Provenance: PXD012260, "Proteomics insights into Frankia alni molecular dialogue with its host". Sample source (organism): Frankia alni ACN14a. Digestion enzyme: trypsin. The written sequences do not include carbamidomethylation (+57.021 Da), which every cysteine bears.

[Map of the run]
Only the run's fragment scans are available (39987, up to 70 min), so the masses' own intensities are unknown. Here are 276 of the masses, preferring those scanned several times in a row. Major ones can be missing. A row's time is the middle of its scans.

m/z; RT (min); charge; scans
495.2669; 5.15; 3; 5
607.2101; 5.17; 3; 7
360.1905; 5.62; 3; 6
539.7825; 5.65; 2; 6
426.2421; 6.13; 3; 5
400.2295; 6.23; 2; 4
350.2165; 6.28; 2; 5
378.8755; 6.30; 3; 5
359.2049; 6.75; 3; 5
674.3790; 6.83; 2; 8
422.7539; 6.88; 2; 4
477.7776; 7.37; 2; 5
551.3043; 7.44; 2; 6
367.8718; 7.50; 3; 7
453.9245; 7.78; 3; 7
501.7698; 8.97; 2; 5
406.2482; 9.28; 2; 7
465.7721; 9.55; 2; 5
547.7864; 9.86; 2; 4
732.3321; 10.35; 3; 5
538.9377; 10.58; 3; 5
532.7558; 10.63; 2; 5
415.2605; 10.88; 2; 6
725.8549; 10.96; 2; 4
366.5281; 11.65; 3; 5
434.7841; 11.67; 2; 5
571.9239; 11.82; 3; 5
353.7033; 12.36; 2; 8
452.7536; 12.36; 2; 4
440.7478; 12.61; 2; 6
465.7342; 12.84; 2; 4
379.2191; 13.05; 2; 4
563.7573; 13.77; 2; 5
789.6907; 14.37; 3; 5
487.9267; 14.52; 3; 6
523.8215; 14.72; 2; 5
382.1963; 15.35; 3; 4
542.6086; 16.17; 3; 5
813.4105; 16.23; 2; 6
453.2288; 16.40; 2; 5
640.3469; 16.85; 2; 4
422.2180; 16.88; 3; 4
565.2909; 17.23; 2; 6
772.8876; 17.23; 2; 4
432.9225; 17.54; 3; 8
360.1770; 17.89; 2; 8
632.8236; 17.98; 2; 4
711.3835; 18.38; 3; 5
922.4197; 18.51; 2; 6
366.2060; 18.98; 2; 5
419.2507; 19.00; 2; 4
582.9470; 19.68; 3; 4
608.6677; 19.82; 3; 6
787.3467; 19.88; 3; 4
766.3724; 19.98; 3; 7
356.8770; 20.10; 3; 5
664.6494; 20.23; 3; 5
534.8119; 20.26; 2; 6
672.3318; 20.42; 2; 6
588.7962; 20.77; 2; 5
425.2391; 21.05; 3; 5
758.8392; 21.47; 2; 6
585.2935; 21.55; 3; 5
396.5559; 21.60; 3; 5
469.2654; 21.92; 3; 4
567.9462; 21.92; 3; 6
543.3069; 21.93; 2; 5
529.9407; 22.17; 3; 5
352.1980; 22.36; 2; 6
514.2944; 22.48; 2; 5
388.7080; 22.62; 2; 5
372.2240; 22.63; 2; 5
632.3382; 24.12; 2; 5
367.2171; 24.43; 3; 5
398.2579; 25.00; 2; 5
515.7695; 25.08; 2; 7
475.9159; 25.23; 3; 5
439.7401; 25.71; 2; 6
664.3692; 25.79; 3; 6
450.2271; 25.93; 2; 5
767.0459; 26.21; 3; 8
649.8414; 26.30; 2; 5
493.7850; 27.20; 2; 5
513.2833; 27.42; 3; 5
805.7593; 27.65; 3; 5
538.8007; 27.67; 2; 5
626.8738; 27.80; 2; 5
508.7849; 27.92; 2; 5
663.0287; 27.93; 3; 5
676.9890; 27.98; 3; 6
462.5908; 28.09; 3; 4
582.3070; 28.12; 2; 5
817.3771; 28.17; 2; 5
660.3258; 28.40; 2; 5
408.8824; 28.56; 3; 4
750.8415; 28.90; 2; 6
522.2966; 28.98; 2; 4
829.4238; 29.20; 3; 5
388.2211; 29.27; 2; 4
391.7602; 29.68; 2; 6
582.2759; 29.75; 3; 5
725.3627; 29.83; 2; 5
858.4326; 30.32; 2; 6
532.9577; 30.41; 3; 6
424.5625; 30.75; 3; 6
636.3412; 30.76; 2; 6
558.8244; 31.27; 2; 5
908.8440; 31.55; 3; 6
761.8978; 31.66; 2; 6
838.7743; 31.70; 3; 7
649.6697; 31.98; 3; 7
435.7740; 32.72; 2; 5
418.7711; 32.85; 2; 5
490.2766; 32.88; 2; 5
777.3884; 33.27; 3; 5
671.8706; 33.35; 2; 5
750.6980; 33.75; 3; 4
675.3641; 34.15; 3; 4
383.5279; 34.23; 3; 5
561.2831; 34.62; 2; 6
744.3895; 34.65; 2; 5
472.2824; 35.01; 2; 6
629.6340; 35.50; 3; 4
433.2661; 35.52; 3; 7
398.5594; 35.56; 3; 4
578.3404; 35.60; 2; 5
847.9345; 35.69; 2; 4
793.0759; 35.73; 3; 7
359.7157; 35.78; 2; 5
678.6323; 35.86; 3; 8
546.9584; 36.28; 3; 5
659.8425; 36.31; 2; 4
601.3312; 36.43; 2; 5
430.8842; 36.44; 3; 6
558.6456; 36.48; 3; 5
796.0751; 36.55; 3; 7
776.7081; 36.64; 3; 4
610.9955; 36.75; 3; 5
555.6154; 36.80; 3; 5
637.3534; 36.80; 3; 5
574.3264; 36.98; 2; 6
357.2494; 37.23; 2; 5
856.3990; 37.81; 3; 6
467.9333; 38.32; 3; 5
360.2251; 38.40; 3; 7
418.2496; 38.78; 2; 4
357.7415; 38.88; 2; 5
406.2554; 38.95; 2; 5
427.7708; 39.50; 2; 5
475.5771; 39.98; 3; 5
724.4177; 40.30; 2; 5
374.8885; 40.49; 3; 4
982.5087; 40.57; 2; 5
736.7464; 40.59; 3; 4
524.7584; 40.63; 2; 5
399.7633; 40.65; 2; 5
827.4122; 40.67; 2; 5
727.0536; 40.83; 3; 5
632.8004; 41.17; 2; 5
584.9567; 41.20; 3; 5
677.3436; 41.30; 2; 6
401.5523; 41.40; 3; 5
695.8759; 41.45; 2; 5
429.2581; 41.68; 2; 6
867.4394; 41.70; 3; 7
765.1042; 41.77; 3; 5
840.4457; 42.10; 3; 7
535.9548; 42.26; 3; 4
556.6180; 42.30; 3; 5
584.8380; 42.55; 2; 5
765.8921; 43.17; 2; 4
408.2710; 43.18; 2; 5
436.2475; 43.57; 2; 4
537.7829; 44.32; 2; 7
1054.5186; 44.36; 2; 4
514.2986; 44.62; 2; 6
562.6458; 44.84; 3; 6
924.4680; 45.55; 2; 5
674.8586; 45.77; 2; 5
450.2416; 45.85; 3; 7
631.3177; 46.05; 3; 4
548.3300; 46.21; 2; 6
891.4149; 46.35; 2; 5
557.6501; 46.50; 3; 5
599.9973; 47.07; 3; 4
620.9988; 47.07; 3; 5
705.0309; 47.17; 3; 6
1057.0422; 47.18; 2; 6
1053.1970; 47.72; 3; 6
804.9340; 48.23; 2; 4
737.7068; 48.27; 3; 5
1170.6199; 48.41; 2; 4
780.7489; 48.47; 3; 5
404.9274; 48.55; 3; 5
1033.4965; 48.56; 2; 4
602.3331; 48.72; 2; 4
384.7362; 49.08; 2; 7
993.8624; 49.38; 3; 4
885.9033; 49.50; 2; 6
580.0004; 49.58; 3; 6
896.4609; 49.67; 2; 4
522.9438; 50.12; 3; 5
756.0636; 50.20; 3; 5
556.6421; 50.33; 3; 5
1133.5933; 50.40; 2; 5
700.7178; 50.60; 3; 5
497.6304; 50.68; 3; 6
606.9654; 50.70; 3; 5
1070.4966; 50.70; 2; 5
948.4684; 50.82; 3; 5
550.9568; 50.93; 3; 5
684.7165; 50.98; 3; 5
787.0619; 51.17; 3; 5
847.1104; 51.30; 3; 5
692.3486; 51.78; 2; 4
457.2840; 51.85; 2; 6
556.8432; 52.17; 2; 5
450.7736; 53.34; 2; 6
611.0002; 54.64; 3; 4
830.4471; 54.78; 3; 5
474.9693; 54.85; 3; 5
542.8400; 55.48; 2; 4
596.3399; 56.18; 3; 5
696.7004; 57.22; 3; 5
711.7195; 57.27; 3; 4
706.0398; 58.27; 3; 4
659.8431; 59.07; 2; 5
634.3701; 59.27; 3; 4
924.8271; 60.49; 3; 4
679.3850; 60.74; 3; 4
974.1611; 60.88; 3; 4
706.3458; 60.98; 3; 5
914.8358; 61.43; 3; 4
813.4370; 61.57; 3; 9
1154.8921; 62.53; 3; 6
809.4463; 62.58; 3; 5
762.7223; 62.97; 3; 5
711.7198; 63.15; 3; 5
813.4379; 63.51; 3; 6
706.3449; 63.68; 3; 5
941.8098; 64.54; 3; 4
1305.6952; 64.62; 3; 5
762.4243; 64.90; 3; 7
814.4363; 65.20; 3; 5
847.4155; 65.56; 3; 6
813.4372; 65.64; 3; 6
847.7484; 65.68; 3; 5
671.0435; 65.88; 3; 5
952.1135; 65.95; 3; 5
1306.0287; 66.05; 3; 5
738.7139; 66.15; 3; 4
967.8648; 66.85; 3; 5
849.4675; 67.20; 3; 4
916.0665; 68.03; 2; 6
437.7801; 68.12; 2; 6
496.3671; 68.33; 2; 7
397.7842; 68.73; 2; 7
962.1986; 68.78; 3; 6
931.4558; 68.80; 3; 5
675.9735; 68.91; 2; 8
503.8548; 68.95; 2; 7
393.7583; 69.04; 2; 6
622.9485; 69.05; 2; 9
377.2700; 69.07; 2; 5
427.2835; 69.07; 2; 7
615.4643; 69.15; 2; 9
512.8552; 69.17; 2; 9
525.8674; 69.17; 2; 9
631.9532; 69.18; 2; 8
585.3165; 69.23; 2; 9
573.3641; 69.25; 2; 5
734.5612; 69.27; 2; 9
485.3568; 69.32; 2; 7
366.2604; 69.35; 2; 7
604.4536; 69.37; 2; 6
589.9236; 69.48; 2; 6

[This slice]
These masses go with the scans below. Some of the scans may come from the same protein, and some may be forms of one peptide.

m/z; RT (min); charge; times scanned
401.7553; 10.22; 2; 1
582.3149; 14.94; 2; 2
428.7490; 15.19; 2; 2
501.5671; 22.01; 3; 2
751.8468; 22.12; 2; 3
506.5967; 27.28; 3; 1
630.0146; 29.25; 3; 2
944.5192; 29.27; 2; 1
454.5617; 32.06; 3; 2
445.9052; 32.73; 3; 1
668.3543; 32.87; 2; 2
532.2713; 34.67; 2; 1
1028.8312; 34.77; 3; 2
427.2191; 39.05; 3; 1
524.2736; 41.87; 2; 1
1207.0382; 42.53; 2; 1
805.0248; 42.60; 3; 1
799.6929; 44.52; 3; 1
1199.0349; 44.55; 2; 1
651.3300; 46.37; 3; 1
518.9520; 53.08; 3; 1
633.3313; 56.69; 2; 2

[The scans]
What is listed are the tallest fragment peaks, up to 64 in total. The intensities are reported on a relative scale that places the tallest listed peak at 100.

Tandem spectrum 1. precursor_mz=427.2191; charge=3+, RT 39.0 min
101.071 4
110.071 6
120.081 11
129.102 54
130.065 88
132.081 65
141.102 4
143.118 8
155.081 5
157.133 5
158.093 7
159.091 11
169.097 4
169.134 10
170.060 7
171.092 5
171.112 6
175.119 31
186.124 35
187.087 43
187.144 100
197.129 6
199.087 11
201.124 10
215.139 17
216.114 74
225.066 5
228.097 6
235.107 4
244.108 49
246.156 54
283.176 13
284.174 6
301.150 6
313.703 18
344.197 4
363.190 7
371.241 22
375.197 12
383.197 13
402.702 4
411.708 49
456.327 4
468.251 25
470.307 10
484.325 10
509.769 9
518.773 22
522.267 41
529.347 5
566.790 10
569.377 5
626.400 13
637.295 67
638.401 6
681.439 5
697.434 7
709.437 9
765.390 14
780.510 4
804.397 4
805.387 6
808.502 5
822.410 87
Likeliest peptide: GWTLGKDFEAR, 99%
Peak annotations:
- TL-CO internal, 187.144
- y7, 822.410
- a2, 216.114
- y5, 637.295
- y2, 246.156
- y7++, 411.708
- b2, 244.108
- y4, 522.267
- GK internal, 186.124
- y1, 175.119
- y8++, 468.251
- y9++, 518.773
- TL internal, 215.139
- y6, 765.390
- y6++, 383.197
- y3, 375.197
- imm W, 159.091
- imm F, 120.081
- y9-H2O++, 509.769
- LG-CO internal, 143.118
- y1-NH3, 158.093
- LG internal, 171.112
- TL-H2O internal, 197.129
- GKD internal, 301.150
- y7-NH3, 805.387
- y7-H2O++, 402.702
- y7-H2O, 804.397

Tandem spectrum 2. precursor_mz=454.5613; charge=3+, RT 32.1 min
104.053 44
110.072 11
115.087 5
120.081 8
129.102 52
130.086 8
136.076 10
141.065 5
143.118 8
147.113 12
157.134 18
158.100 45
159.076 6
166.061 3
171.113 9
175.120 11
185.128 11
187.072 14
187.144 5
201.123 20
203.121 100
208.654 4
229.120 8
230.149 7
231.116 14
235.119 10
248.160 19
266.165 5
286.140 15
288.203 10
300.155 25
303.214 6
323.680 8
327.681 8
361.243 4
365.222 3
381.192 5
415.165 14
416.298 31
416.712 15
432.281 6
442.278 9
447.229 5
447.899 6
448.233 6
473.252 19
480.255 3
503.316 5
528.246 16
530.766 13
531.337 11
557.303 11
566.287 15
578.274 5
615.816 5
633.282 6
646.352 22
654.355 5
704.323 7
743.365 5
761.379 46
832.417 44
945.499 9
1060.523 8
Likeliest peptide: MVADLADDDLRK, 99%
Peak annotations:
- a2, 203.121
- y1-H2O, 129.102
- y6, 761.379
- y7, 832.417
- imm M, 104.053
- y3, 416.298
- ADL internal, 300.155
- y5, 646.352
- DL-CO internal, 201.123
- y8++, 473.252
- LA-CO internal, 157.134
- y10++, 566.287
- VAD internal, 286.140
- y7++, 416.712
- AD internal, 187.072
- b2, 231.116
- y9++, 530.766
- y1, 147.113
- LA internal, 185.128
- y8, 945.499
- VA internal, 171.113
- y5++, 323.680
- DL internal, 229.120
- y1-NH3, 130.086
- VA-CO internal, 143.118
- y9, 1060.523
- AD-CO internal, 159.076
- y2, 303.214
- y6++, 381.192
- y6-H2O, 743.365
- y11++, 615.816
- y4++, 266.165
- y3++, 208.654

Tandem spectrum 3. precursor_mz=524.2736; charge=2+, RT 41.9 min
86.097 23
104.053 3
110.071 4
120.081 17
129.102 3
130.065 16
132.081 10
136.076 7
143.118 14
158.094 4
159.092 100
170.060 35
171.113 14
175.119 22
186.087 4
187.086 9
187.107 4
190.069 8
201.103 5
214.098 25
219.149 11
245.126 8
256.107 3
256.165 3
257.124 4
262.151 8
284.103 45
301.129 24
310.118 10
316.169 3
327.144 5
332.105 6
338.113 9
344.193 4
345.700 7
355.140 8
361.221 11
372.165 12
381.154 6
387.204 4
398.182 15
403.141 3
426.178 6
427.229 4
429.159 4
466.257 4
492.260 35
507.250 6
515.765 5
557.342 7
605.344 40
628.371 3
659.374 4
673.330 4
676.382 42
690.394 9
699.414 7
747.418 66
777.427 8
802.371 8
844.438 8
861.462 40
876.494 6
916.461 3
Likeliest peptide: WNAAIMVSR, 99%
Peak annotations:
- imm W, 159.092
- y7, 747.418
- b2-NH3, 284.103
- y6, 676.382
- y8, 861.462
- y5, 605.344
- y4, 492.260
- b2, 301.129
- imm L/I, 86.097
- y1, 175.119
- b3, 372.165
- y3, 361.221
- y2, 262.151
- y2-NH3, 245.126
- y8-NH3, 844.438
- b3-NH3, 355.140
- b4-NH3, 426.178
- prec-NH3++, 515.765
- y1-NH3, 158.094
- VS internal, 187.107
- NAA internal, 257.124
- y3-NH3, 344.193
- NA internal, 186.087
- AAIM internal, 387.204
- AAI internal, 256.165
- AIM internal, 316.169
- imm M, 104.053

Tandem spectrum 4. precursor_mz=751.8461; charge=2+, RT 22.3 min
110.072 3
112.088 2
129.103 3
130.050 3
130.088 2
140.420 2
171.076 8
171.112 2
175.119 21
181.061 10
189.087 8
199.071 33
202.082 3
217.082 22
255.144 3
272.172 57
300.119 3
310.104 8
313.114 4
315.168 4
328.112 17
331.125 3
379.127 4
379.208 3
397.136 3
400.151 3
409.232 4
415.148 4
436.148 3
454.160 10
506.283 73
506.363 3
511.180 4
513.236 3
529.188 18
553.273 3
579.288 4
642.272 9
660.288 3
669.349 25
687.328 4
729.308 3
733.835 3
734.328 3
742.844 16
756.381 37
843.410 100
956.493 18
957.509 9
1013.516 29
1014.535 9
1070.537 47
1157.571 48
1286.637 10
Likeliest peptide: ESESGGLSSYPHPR, 99%
Peak annotations:
- y7, 843.410
- y4, 506.283
- y2, 272.172
- y11, 1157.571
- y10, 1070.537
- y6, 756.381
- b2-H2O, 199.071
- y9, 1013.516
- y5, 669.349
- b2, 217.082
- y1, 175.119
- y8, 956.493
- b6-H2O, 529.188
- b3-H2O, 328.112
- prec-H2O++, 742.844
- b7-H2O, 642.272
- a2, 189.087
- y11++, 579.288
- SGGL internal, 315.168
- y3, 409.232
- y13++, 687.328
- b4-H2O, 415.148
- y2-NH3, 255.144
- b7, 660.288
- ESGG internal, 331.125
- SGG internal, 202.082
- imm H, 110.072
- b8-H2O, 729.308
- GL internal, 171.112
- imm R-NH3, 112.088

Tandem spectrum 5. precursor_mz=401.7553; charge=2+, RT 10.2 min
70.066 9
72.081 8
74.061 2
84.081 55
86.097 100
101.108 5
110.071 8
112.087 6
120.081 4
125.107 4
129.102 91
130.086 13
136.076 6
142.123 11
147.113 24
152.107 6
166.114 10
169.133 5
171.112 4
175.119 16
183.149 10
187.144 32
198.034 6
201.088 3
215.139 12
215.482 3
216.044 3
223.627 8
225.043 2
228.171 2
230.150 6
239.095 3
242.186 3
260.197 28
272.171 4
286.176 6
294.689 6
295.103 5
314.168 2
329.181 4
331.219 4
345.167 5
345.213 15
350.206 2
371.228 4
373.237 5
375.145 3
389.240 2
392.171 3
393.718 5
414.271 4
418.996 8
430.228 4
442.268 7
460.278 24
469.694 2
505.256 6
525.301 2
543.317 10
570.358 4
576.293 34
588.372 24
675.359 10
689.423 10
Likeliest peptide: LTKAELK, 99%
Peak annotations:
- imm L/I, 86.097
- y1-H2O, 129.102
- imm K-NH3, 84.081
- a2, 187.144
- y2, 260.197
- y5, 588.372
- y1, 147.113
- y4, 460.278
- y6++, 345.213
- y1-NH3, 130.086
- b2, 215.139
- b5, 543.317
- y6, 689.423
- y4-H2O, 442.268
- y5-NH3++, 286.176
- TK internal, 230.150
- y5++, 294.689
- imm K, 101.108
- TKAE internal, 430.228
- y5-H2O, 570.358
- y3-H2O, 371.228
- KAE internal, 329.181
- b4, 414.271
- y2-H2O, 242.186
- AE internal, 201.088
- y3, 389.240
- b5-H2O, 525.301
- imm T, 74.061

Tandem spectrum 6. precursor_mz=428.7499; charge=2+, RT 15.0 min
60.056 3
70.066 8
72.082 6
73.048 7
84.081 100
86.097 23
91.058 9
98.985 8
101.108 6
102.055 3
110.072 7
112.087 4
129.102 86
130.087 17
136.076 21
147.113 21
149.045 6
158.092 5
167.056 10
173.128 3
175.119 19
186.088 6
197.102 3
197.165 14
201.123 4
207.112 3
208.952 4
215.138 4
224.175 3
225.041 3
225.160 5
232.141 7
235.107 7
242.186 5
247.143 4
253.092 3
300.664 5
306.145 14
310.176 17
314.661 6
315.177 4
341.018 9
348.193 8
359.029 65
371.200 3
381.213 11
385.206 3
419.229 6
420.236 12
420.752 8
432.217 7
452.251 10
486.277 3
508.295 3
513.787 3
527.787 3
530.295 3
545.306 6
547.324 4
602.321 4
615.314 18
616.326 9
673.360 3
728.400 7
Likeliest peptide: KLYAAYK, 99%
Peak annotations:
- imm K-NH3, 84.081
- y1-H2O, 129.102
- imm L/I, 86.097
- y1, 147.113
- imm Y, 136.076
- y5, 615.314
- y2, 310.176
- y1-NH3, 130.087
- YAA internal, 306.145
- prec-NH3++, 420.236
- y3, 381.213
- y4, 452.251
- LYA internal, 348.193
- y6, 728.400
- a1, 101.108
- LYAA internal, 419.229
- b2, 242.186
- b2-NH3, 225.160
- b5, 547.324
- b2-H2O, 224.175
- b5-NH3, 530.295

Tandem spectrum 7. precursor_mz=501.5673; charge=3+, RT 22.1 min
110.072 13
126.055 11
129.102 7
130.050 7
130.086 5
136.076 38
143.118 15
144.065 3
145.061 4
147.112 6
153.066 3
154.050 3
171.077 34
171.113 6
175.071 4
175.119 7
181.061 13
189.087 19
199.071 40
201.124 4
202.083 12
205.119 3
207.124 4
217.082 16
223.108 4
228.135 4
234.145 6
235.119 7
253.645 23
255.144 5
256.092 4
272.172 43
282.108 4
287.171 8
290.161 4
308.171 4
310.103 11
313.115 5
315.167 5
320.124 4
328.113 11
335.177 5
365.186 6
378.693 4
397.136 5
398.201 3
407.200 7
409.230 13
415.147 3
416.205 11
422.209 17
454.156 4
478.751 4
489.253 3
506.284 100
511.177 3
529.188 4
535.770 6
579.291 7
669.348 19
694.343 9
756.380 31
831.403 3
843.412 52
Same neutral mass as scan 4, in a different charge state and at about the same time. The peaks in common include that scan's y1, y2, y3, y4, y5, y6, y7 and y11++.
Likeliest peptide: ESESGGLSSYPHPR, 99%
Peak annotations:
- y4, 506.284
- y7, 843.412
- y2, 272.172
- b2-H2O, 199.071
- imm Y, 136.076
- y6, 756.380
- y4++, 253.645
- a2, 189.087
- y5, 669.348
- y7++, 422.209
- b2, 217.082
- GL-CO internal, 143.118
- imm H, 110.072
- y3, 409.230
- SGG internal, 202.083
- b3-H2O, 328.113
- y1, 175.119
- PH internal, 235.119
- y11++, 579.291
- GL internal, 171.113
- y10++, 535.770
- SGGL internal, 315.167
- y2-NH3, 255.144
- y5++, 335.177
- SG internal, 145.061
- LS internal, 201.124
- y8++, 478.751
- b6-H2O, 529.188
- GGL internal, 228.135
- SS internal, 175.071
- y6++, 378.693
- PH-CO internal, 207.124
- y3++, 205.119
- b4-H2O, 415.147
- y4-NH3, 489.253

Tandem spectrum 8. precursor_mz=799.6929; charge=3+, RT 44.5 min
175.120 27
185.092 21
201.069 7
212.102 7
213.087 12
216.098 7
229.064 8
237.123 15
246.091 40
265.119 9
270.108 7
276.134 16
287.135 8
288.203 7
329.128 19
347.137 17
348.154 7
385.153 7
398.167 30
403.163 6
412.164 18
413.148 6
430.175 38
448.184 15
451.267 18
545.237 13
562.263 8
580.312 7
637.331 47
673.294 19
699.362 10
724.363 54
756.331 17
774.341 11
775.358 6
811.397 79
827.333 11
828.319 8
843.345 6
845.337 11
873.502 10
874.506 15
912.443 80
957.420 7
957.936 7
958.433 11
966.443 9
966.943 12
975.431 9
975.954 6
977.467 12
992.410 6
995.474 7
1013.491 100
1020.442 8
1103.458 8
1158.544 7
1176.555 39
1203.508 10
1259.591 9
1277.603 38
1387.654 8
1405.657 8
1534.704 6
Likeliest peptide: MNTTPDGQFQTYTTSSGEYIR, 99%
Peak annotations:
- y9, 1013.491
- y8, 912.443
- y7, 811.397
- y6, 724.363
- y5, 637.331
- b2, 246.091
- y10, 1176.555
- b4-H2O, 430.175
- y11, 1277.603
- PDGQ internal, 398.167
- y1, 175.120
- PD-CO internal, 185.092
- PDGQFQ internal, 673.294
- b3-H2O, 329.128
- y3, 451.267
- b3, 347.137
- QF internal, 276.134
- TY-CO internal, 237.123
- b4, 448.184
- b5, 545.237
- y17-NH3++, 966.943
- PD internal, 213.087
- b8, 845.337
- b8-H2O, 827.333
- b11-H2O, 1203.508
- y17-H2O++, 966.443
- TY internal, 265.119
- y11-H2O, 1259.591
- y12, 1405.657
- b8-NH3, 828.319
- y12-H2O, 1387.654
- b2-NH3, 229.064
- b10-NH3, 1103.458
- y9-H2O, 995.474
- y2, 288.203
- y4, 580.312
- NT internal, 216.098
- y10-H2O, 1158.544
- PDG internal, 270.108
- b9, 992.410
- y13-H2O, 1534.704

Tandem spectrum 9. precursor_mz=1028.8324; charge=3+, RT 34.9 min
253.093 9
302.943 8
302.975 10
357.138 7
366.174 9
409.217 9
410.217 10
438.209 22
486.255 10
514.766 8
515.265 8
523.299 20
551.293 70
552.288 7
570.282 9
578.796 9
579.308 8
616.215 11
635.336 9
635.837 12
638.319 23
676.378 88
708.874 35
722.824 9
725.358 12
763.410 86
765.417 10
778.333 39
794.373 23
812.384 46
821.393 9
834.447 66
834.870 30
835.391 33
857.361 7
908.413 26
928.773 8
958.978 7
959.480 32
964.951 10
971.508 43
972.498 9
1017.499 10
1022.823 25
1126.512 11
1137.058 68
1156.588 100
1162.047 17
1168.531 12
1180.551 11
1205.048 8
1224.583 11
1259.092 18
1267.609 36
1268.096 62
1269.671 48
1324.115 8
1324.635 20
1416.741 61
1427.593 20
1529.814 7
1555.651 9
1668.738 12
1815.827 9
Likeliest peptide: GKDHLSSSPGSDSGDQIFIQGHASPGIYAR, 99%
Peak annotations:
- y11, 1156.588
- y6, 676.378
- y7, 763.410
- b5, 551.293
- y22++, 1137.058
- y8, 834.447
- y13, 1416.741
- y12, 1269.671
- b8, 812.384
- y9, 971.508
- b16++, 778.333
- y25++, 1267.609
- y13++, 708.874
- b17++, 834.870
- b18++, 908.413
- prec-H2O+++, 1022.823
- b6, 638.319
- b8-H2O, 794.373
- b4, 438.209
- b15, 1427.593
- a5, 523.299
- y25-NH3++, 1259.092
- b7, 725.358
- y12++ iso1, 635.837
- b17, 1668.738
- b12, 1168.531
- y23++, 1180.551
- a4, 410.217
- b19++, 964.951
- y14++, 765.417
- y9++, 486.255
- y3, 409.217
- y11++, 578.796
- b18, 1815.827
- DH internal, 253.093
- b16, 1555.651
- y11-NH3++, 570.282
- DHL internal, 366.174
- y12++, 635.336
- y26++, 1324.115
- b24++, 1205.048
- y10++ iso1, 515.265
- y10++, 514.766
- y18++, 958.978
- y14, 1529.814
- PGSD internal, 357.138

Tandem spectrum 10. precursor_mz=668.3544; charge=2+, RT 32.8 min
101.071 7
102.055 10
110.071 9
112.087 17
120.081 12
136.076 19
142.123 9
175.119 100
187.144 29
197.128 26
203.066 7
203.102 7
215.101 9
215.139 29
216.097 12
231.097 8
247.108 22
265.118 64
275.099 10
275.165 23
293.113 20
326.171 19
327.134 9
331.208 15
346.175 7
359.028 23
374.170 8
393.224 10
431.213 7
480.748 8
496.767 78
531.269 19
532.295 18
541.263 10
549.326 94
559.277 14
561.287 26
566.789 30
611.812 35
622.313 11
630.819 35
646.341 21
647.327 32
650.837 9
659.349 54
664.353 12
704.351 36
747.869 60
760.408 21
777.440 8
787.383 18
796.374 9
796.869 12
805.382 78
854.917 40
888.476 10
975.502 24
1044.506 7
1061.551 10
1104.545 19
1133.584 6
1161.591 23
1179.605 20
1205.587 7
Likeliest peptide: LTESQLDAFRR, 99%
Peak annotations:
- y1, 175.119
- y4, 549.326
- y8++, 496.767
- prec-H2O++, 659.349
- y10++, 611.812
- y5-NH3, 647.327
- a2, 187.144
- b2, 215.139
- b2-H2O, 197.128
- y9++, 561.287
- y8-NH3, 975.502
- b10, 1161.591
- y5-H2O, 646.341
- y6-NH3, 760.408
- b3-H2O, 326.171
- y9-NH3, 1104.545
- b7, 787.383
- y4-NH3, 532.295
- imm R-NH3, 112.087
- b5, 559.277
- y5, 664.353
- SQ internal, 216.097
- imm F, 120.081
- b5-H2O, 541.263
- y7-NH3, 888.476
- imm E, 102.055
- TE internal, 231.097
- y6, 777.440
- y10-NH3, 1205.587
- TE-CO internal, 203.102
- imm Q, 101.071
- b4, 431.213

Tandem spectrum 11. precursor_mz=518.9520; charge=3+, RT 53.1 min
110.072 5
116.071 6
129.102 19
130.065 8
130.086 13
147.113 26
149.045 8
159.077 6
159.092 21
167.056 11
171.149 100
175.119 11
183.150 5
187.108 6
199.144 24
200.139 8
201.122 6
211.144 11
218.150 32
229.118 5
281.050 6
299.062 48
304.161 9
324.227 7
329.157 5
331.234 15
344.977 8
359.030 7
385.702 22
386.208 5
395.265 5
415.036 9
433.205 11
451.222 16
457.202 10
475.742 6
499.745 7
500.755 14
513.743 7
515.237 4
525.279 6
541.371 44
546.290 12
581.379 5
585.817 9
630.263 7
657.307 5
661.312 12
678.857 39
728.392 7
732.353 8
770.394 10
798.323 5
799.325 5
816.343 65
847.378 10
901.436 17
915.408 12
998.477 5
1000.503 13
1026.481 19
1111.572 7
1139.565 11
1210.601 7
Likeliest peptide: VVWGRDWDPLLAK, 99%
Peak annotations:
- a2, 171.149
- y5, 541.371
- y11++, 678.857
- y2, 218.150
- y1, 147.113
- b2, 199.144
- imm W, 159.092
- y1-H2O, 129.102
- y3, 331.234
- y1-NH3, 130.086
- y10++, 585.817
- y2-H2O, 200.139
- PLL internal, 324.227
- y12++, 728.392
- y2-NH3, 201.122
- GRD internal, 329.157
- PLLA internal, 395.265
- WGRD internal, 515.237

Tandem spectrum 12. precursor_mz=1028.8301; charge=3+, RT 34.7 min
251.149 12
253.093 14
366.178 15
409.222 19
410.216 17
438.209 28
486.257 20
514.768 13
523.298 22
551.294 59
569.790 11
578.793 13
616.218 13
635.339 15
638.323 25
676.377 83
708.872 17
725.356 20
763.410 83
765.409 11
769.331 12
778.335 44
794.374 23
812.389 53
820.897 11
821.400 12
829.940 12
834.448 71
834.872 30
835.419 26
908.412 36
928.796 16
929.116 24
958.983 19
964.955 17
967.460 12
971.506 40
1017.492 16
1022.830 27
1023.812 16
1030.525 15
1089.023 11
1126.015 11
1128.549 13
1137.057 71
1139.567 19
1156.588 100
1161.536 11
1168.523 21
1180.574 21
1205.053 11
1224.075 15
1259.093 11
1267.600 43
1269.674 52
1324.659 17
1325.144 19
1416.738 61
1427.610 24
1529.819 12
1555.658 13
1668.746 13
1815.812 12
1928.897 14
The same precursor as scan 9 and at about the same time. Shared peaks include that scan's y13, y13++, y14, y14++, y18++, y22++, y23++ and y25++.
Likeliest peptide: GKDHLSSSPGSDSGDQIFIQGHASPGIYAR, 99%
Peak annotations:
- y11, 1156.588
- y6, 676.377
- y7, 763.410
- y22++, 1137.057
- y8, 834.448
- y13, 1416.738
- b5, 551.294
- b8, 812.389
- y12, 1269.674
- b16++, 778.335
- y25++, 1267.600
- y9, 971.506
- b18++, 908.412
- b17++, 834.872
- b4, 438.209
- prec-H2O+++, 1022.830
- b6, 638.323
- b15, 1427.610
- b8-H2O, 794.374
- a5, 523.298
- b12, 1168.523
- y23++, 1180.574
- b7, 725.356
- y9++, 486.257
- y18++, 958.983
- y11-NH3, 1139.567
- y3, 409.222
- a4, 410.216
- y13++, 708.872
- b19++, 964.955
- y12++, 635.339
- DHL internal, 366.178
- y24++, 1224.075
- b19, 1928.897
- DH internal, 253.093
- y22-NH3++, 1128.549
- y11++, 578.793
- b17, 1668.746
- y10++, 514.768
- b16, 1555.658
- b16-H2O++, 769.331
- HL internal, 251.149
- b18, 1815.812
- y14, 1529.819
- b23++, 1161.536
- b22++, 1126.015
- y11-H2O++, 569.790
- y14++, 765.409
- b24++, 1205.053
- y25-NH3++, 1259.093

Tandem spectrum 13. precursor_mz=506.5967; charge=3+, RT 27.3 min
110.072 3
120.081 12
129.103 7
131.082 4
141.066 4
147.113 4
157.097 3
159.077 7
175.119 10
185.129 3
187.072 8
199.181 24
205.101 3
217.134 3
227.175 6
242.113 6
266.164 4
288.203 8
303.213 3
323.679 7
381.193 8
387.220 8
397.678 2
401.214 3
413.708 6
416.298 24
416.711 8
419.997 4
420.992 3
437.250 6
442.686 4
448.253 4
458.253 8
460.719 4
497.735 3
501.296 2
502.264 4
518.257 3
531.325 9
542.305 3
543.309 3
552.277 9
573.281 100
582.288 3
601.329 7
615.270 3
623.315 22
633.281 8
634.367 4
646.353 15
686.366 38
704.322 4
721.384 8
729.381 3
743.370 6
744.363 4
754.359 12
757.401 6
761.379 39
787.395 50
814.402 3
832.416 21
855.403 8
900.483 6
Relative to scan 2, the neutral mass is about 156.11 Da heavier. The peaks in common include that scan's y3, y4++, y5, y5++, y6, y6++, y7 and y7++. Shifted by that mass: scan 2's b2 to 387.220 (b3 here).
Likeliest peptide: RMVADLADDDLRK, 99%
Peak annotations:
- b5, 573.281
- y6, 761.379
- b6, 686.366
- y3, 416.298
- y7, 832.416
- y5, 646.353
- y4, 531.325
- y6++, 381.193
- b4, 458.253
- b8-NH3, 855.403
- y7++, 416.711
- AD internal, 187.072
- b3, 387.220
- y1-H2O, 129.103
- y5++, 323.679
- b7, 757.401
- y6-H2O, 743.370
- y4++, 266.164
- y1, 147.113
- y7-H2O, 814.402
- y2, 303.213
- LA internal, 185.129
Likely co-fragmented peptide: GTTMADVYR [z=2] - b2 159.077, y1 175.119, y3 437.250, y4 552.277, y5 623.315, y6 754.359

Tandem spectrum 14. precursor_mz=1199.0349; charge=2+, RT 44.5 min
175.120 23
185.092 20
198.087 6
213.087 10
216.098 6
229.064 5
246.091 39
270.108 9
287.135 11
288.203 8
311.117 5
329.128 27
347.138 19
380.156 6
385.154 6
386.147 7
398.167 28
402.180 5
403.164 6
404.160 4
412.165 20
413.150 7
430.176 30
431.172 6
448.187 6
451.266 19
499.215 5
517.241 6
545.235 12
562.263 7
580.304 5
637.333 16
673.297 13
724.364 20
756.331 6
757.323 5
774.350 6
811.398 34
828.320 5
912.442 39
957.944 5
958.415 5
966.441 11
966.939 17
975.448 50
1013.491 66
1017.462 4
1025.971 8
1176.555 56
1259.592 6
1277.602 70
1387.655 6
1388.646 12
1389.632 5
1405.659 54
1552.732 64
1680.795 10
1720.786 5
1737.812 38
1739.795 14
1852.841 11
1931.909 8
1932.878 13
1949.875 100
The same neutral mass as scan 8, in a different charge state and at about the same time. Recurring here: that scan's y5, y6, y7, y8, y9, y10, y11 and y12.
Likeliest peptide: MNTTPDGQFQTYTTSSGEYIR, 99%
Peak annotations:
- y17, 1949.875
- y11, 1277.602
- y9, 1013.491
- y13, 1552.732
- y10, 1176.555
- y12, 1405.659
- y17++, 975.448
- b2, 246.091
- y8, 912.442
- y15, 1737.812
- y7, 811.398
- b4-H2O, 430.176
- PDGQ internal, 398.167
- b3-H2O, 329.128
- y1, 175.120
- y6, 724.364
- PD-CO internal, 185.092
- b3, 347.138
- y3, 451.266
- y17-NH3++, 966.939
- y5, 637.333
- y17-NH3, 1932.878
- PDGQFQ internal, 673.297
- b5, 545.235
- y12-NH3, 1388.646
- y16, 1852.841
- y17-H2O++, 966.441
- PD internal, 213.087
- y14, 1680.795
- PDG internal, 270.108
- y18++, 1025.971
- y2, 288.203
- y12-H2O, 1387.655
- y11-H2O, 1259.592
- b4, 448.187
- NT internal, 216.098
- NT-H2O internal, 198.087
- a5, 517.241
- b8-NH3, 828.320
- b2-NH3, 229.064
- y4, 580.304
- y15-NH3, 1720.786
- y18-NH3++, 1017.462

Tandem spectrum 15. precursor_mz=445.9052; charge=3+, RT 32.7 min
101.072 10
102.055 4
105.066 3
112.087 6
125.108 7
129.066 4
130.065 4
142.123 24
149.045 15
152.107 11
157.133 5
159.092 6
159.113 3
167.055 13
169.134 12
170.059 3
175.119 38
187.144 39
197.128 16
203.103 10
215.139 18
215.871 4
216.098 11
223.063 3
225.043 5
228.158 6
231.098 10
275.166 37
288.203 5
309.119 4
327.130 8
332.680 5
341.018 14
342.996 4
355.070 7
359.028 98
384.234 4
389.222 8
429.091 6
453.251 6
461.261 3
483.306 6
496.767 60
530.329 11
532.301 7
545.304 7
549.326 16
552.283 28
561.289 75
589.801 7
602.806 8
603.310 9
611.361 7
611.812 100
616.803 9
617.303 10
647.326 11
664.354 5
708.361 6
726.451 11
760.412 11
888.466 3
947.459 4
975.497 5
Same neutral mass as scan 10, at another charge and at about the same time. Shared peaks include that scan's b2, y1, y4, y5, y8++, y9++ and y10++.
Likeliest peptide: LTESQLDAFRR, 99%
Peak annotations:
- y10++, 611.812
- y9++, 561.289
- y8++, 496.767
- a2, 187.144
- y1, 175.119
- y4++, 275.166
- y9-H2O++, 552.283
- b2, 215.139
- y4, 549.326
- b2-H2O, 197.128
- y5-NH3, 647.326
- y6-NH3, 760.412
- SQ internal, 216.098
- TE-CO internal, 203.103
- imm Q, 101.072
- TE internal, 231.098
- y10-H2O++ iso1, 603.310
- y10-H2O++, 602.806
- y6++, 389.222
- y4-NH3, 532.301
- y7++, 453.251
- imm R-NH3, 112.087
- y8-NH3, 975.497
- y5, 664.354
- y5++, 332.680
- imm E, 102.055
- y3-NH3, 461.261
- y7-NH3, 888.466
Likely co-fragmented peptide: VRQVQPVIELR [z=3] - y2 288.203, b3 384.234, b4 483.306, y4 530.329, b5 611.361, y6 726.451

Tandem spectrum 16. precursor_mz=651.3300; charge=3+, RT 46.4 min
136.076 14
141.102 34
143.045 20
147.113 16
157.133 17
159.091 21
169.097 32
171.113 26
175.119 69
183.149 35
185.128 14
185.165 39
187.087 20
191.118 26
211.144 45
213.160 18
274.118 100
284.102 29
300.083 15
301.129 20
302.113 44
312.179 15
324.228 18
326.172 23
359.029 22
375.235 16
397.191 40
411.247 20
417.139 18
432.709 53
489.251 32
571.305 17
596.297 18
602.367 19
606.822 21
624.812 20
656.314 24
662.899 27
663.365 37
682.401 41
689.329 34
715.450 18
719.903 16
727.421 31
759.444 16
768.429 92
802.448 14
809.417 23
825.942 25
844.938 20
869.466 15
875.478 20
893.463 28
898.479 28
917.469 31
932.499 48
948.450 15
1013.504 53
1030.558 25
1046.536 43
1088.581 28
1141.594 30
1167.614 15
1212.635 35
Likeliest peptide: DWDPLLAKDTDGTLVHR, 90%
Peak annotations:
- a2, 274.118
- y14++, 768.429
- y1, 175.119
- y9, 1013.504
- b2, 302.113
- y6, 682.401
- y12++, 663.365
- y11, 1212.635
- y10, 1141.594
- b2-H2O, 284.102
- y8, 898.479
- y15++, 825.942
- DPL internal, 326.172
- imm W, 159.091
- y11++, 606.822
- y3, 411.247
- b3, 417.139
- PLL internal, 324.228
- y10++, 571.305
- y13++, 719.903
- y2, 312.179

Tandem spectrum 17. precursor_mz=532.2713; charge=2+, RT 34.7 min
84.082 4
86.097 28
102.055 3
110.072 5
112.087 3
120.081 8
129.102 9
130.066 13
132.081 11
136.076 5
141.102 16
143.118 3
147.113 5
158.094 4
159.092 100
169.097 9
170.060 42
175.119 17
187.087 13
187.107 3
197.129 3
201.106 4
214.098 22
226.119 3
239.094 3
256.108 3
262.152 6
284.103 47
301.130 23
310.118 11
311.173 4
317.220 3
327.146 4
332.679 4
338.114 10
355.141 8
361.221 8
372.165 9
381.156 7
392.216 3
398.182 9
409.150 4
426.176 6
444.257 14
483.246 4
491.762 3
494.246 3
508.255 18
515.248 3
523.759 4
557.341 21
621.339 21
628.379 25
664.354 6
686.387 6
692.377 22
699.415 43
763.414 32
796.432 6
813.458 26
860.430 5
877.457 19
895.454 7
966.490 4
Against scan 3, this peptide measures about 16.00 Da heavier. Shared peaks include scan 3's b2, b3, y1, y2 and y3. Moved by the same mass: that scan's y4 to 508.255, y5 to 621.339, y6 to 692.377, y7 to 763.414, y8 to 877.457.
Likeliest peptide: WNAAIM(+15.99)VSR, 99%
Peak annotations:
- imm W, 159.092
- b2-NH3, 284.103
- y7-CH4SO, 699.415
- y7, 763.414
- imm L/I, 86.097
- y8-CH4SO, 813.458
- y6-CH4SO, 628.379
- b2, 301.130
- y6, 692.377
- y5-CH4SO, 557.341
- y5, 621.339
- y8, 877.457
- y4, 508.255
- y1, 175.119
- y4-CH4SO, 444.257
- b3, 372.165
- VS-H2O internal, 169.097
- b3-NH3, 355.141
- y3, 361.221
- b4-NH3, 426.176
- y2, 262.152
- y8-NH3, 860.430
- y1-NH3, 158.094
- prec-NH3++, 523.759
- y5++, 311.173
- VS internal, 187.107
- imm R-NH3, 112.087

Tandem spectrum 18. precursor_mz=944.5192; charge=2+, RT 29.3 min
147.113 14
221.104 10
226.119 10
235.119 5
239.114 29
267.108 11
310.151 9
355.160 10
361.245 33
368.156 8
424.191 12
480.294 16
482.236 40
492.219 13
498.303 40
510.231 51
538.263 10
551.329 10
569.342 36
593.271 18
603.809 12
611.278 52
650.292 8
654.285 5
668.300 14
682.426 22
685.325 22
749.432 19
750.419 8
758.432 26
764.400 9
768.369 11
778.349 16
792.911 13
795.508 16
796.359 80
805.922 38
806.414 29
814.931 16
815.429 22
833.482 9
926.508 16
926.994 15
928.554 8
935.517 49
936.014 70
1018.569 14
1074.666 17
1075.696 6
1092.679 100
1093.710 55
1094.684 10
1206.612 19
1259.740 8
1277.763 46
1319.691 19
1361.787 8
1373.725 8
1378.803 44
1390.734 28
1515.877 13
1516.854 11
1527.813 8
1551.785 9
Likeliest peptide: AATEHTGQPTVILAHTIK, 99%
Peak annotations:
- y10, 1092.679
- b8, 796.359
- prec-NH3++, 936.014
- b6, 611.278
- b5, 510.231
- prec-H2O++, 935.517
- y12, 1277.763
- y13, 1378.803
- y4, 498.303
- a5, 482.236
- b16-H2O++, 805.922
- y5, 569.342
- y3, 361.245
- b16-NH3++, 806.414
- HT internal, 239.114
- b14, 1390.734
- y14++, 758.432
- b16++ iso1, 815.429
- y6, 682.426
- b12, 1206.612
- y14-H2O++, 749.432
- b13, 1319.691
- b6-H2O, 593.271
- y10-H2O, 1074.666
- b8-H2O, 778.349
- y4-H2O, 480.294
- y7, 795.508
- b16++, 814.931
- b7, 668.300
- y1, 147.113
- b5-H2O, 492.219
- y14, 1515.877
- b12++, 603.809
- HTGQ internal, 424.191
- EH internal, 267.108
- a8, 768.369
- b11-H2O++, 538.263
- b3-H2O, 226.119
- HT-H2O internal, 221.104
- y5-H2O, 551.329
- b4-H2O, 355.160
- AHT internal, 310.151
- b15++, 764.400
- TEH internal, 368.156
- y12-H2O, 1259.740
- y13-NH3, 1361.787
- b7-H2O, 650.292

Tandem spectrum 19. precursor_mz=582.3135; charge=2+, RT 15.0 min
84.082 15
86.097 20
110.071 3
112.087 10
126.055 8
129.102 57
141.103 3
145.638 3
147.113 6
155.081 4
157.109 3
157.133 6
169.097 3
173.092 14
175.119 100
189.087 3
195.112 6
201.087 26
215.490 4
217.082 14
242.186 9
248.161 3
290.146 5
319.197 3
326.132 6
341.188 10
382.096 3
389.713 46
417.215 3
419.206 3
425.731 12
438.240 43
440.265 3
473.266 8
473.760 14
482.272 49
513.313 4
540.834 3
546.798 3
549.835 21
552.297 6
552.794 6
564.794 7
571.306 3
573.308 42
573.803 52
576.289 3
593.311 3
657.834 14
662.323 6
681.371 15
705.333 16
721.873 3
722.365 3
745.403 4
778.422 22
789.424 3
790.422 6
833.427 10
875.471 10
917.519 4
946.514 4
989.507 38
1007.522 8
Likeliest peptide: AELKEFRDR, 99%
Peak annotations:
- y1, 175.119
- prec-NH3++, 573.803
- y7++, 482.272
- prec-H2O++, 573.308
- b8, 989.507
- b2, 201.087
- imm L/I, 86.097
- y5-NH3, 705.333
- imm K-NH3, 84.082
- a2, 173.092
- y7-NH3++, 473.760
- y6++, 425.731
- imm R-NH3, 112.087
- y6-NH3, 833.427
- LK internal, 242.186
- y7-H2O++, 473.266
- y2, 290.146
- y7-NH3, 946.514
- y6-NH3++, 417.215
- y4-NH3, 576.289
- y4, 593.311
- b5, 571.306
- y5, 722.365
- y8++, 546.798
- y1-H2O, 157.109
- FRD internal, 419.206

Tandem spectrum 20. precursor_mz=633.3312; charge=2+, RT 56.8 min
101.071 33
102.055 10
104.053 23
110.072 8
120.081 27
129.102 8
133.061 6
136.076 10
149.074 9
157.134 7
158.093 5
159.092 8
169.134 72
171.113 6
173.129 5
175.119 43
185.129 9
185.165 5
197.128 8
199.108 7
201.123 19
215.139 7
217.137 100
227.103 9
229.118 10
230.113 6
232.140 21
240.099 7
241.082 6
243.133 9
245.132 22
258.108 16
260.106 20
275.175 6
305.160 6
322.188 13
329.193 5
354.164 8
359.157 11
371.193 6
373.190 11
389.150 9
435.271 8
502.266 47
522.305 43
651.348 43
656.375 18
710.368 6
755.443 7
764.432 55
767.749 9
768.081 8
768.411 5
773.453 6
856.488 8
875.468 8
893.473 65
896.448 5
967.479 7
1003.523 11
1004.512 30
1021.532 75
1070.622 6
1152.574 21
Likeliest peptide: IMQELESLFR, 99%
Peak annotations:
- a2, 217.137
- y8, 1021.532
- y7, 893.473
- y6, 764.432
- y8-H2O++, 502.266
- y5, 651.348
- y1, 175.119
- y4, 522.305
- imm Q, 101.071
- y8-NH3, 1004.512
- imm F, 120.081
- imm M, 104.053
- b2, 245.132
- y9, 1152.574
- MQ internal, 260.106
- SL internal, 201.123
- QE internal, 258.108
- y2, 322.188
- y8-H2O, 1003.523
- b3, 373.190
- imm E, 102.055
- EL internal, 243.133
- MQE internal, 389.150
- y7-H2O, 875.468
- y3, 435.271
- EL-CO internal, 215.139
- QE-H2O internal, 240.099
- QE-CO internal, 230.113
- y2-NH3, 305.160
- QEL internal, 371.193
- y1-NH3, 158.093
- SL-CO internal, 173.129

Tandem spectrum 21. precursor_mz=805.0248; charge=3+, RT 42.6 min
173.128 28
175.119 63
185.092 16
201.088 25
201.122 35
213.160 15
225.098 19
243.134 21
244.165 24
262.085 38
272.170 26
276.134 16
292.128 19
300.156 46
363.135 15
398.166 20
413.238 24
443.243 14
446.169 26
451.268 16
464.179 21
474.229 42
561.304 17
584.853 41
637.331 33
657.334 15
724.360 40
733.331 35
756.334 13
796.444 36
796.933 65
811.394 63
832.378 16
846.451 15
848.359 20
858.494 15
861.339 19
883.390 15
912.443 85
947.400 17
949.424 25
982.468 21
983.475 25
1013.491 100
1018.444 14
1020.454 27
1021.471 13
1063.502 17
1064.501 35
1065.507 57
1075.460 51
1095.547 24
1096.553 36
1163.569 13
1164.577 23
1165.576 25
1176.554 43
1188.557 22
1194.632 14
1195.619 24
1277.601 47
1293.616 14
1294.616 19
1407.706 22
Compared with scan 8, the neutral mass is about 16.00 Da heavier. Recurring here: scan 8's y3, y5, y6, y7, y8, y9, y10 and y11. Moved by the same mass: that scan's b2 to 262.085, b3 to 363.135, b4 to 464.179, b8 to 861.339.
Likeliest peptide: M(+15.99)NTTPDGQFQTYTTSSGEYIR, 99%
Peak annotations:
- y9, 1013.491
- y8, 912.443
- y1, 175.119
- y7, 811.394
- y11, 1277.601
- TTP internal, 300.156
- y10, 1176.554
- y6, 724.360
- b2, 262.085
- y5, 637.331
- b4-H2O, 446.169
- b4, 464.179
- PDGQ internal, 398.166
- b8, 861.339
- y3, 451.268
- y14-NH3++, 832.378
- b3, 363.135
Likely co-fragmented peptide: AYGMLGADVSGDPSDR [z=2] - b3 292.128, y4 474.229, y10 1018.444, y11 1075.460, y12 1188.557

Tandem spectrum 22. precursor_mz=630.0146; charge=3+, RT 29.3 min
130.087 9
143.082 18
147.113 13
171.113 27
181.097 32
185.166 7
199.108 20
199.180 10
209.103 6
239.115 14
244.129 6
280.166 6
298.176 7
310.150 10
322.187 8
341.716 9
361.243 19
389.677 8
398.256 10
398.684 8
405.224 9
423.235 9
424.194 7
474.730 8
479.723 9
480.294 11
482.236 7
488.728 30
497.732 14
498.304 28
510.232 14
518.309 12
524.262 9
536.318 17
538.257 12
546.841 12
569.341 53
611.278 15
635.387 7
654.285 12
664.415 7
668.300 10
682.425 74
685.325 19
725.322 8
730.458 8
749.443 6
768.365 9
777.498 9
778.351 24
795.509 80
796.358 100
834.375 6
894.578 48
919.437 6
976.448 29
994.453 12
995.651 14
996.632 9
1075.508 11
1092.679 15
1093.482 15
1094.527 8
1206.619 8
Same neutral mass as scan 18, at another charge and at about the same time. Shared peaks include that scan's b12, y1, y3, y4, y5, y6, y7 and y10.
Likeliest peptide: AATEHTGQPTVILAHTIK, 99%
Peak annotations:
- b8, 796.358
- y7, 795.509
- y6, 682.425
- y5, 569.341
- y8, 894.578
- PT-H2O internal, 181.097
- b10-H2O++, 488.728
- b10-H2O, 976.448
- y4, 498.304
- PT-CO internal, 171.113
- b8-H2O, 778.351
- PT internal, 199.108
- y3, 361.243
- b2, 143.082
- y10, 1092.679
- b6, 611.278
- b10++, 497.732
- HT internal, 239.115
- b5, 510.232
- y1, 147.113
- b10, 994.453
- b11-H2O++, 538.257
- y10++, 546.841
- y4-H2O, 480.294
- b11-H2O, 1075.508
- b7, 668.300
- AHT internal, 310.150
- y7++, 398.256
- a8, 768.365
- y1-NH3, 130.087
- y7-H2O, 777.498
- LAHT internal, 423.235
- y6++, 341.716
- b8++, 398.684
- b8-H2O++, 389.677
- LAH internal, 322.187
- b12, 1206.619
- y6-H2O, 664.415
- PTV internal, 298.176
- a5, 482.236
- HTGQ internal, 424.194
- b3, 244.129
- AH internal, 209.103
- PTV-H2O internal, 280.166

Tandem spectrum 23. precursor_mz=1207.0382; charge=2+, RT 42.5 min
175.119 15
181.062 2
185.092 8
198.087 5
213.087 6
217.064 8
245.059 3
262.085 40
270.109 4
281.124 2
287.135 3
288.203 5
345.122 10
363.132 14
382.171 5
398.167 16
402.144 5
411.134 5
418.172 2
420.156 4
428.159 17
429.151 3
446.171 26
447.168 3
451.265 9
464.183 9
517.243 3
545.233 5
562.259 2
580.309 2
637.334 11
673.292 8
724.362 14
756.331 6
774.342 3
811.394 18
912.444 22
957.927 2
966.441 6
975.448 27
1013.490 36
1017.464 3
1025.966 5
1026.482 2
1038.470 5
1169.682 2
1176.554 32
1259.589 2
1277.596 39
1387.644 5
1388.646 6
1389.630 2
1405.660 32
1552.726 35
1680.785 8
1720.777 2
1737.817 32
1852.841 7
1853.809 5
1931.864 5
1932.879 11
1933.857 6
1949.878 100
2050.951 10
The same neutral mass as scan 21, at another charge and at about the same time. The peaks in common include scan 21's y3, y5, y6, y7, y8, y9, y10 and y11.
Likeliest peptide: M(+15.99)NTTPDGQFQTYTTSSGEYIR, 99%
Peak annotations:
- y17, 1949.878
- b2, 262.085
- y11, 1277.596
- y9, 1013.490
- y13, 1552.726
- y12, 1405.660
- y10, 1176.554
- y15, 1737.817
- y17++, 975.448
- b4-H2O, 446.171
- y8, 912.444
- y7, 811.394
- PDGQ internal, 398.167
- y1, 175.119
- b3, 363.132
- y6, 724.362
- y5, 637.334
- y17-H2O iso1, 1932.879
- y18, 2050.951
- b3-H2O, 345.122
- y3, 451.265
- b4, 464.183
- PD-CO internal, 185.092
- y14, 1680.785
- PDGQFQ internal, 673.292
- y16, 1852.841
- y12-H2O iso1, 1388.646
- PD internal, 213.087
- y17-H2O++, 966.441
- y17-H2O, 1931.864
- y18++, 1025.966
- b2-CH4SO, 198.087
- y12-H2O, 1387.644
- PDGQF internal, 545.233
- y2, 288.203
- PDG internal, 270.109
- b2-NH3, 245.059
- y18-NH3++, 1017.464
- y11-H2O, 1259.589
- y4, 580.309
- y15-NH3, 1720.777

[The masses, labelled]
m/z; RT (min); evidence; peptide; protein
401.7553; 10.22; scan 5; LTKAELK; aceE
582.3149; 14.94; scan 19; AELKEFRDR; aceE
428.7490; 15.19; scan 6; KLYAAYK; aceE
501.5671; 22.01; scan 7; ESESGGLSSYPHPR; aceE
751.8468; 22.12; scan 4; ESESGGLSSYPHPR; aceE
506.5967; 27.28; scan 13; RMVADLADDDLRK; aceE
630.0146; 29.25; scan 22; AATEHTGQPTVILAHTIK; aceE
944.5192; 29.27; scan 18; AATEHTGQPTVILAHTIK; aceE
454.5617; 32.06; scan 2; MVADLADDDLRK; aceE
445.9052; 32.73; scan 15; LTESQLDAFRR; aceE
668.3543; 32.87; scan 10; LTESQLDAFRR; aceE
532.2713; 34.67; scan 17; WNAAIM(+15.99)VSR; aceE
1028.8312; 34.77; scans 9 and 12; GKDHLSSSPGSDSGDQIFIQGHASPGIYAR; aceE
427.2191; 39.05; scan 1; GWTLGKDFEAR; aceE
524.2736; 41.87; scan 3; WNAAIMVSR; aceE
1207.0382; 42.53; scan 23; M(+15.99)NTTPDGQFQTYTTSSGEYIR; aceE
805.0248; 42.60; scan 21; M(+15.99)NTTPDGQFQTYTTSSGEYIR; aceE
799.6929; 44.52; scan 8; MNTTPDGQFQTYTTSSGEYIR; aceE
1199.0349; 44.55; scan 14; MNTTPDGQFQTYTTSSGEYIR; aceE
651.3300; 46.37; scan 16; DWDPLLAKDTDGTLVHR; aceE
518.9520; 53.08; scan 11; VVWGRDWDPLLAK; aceE
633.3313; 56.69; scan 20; IMQELESLFR; aceE

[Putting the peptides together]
- Scans 1, 2, 3, 4, 5, 6, 7, 8, 9, 10, 11, 12, 13, 14, 15, 16, 17, 18, 19, 20, 21, 22 and 23: 15 peptides of Pyruvate dehydrogenase E1 component (aceE, Q0RFQ0). These scans cover residues 101-109, 141-170, 177-201, 294-303, 312-354, 366-378, 388-423 and 432-443 of its 926 residues.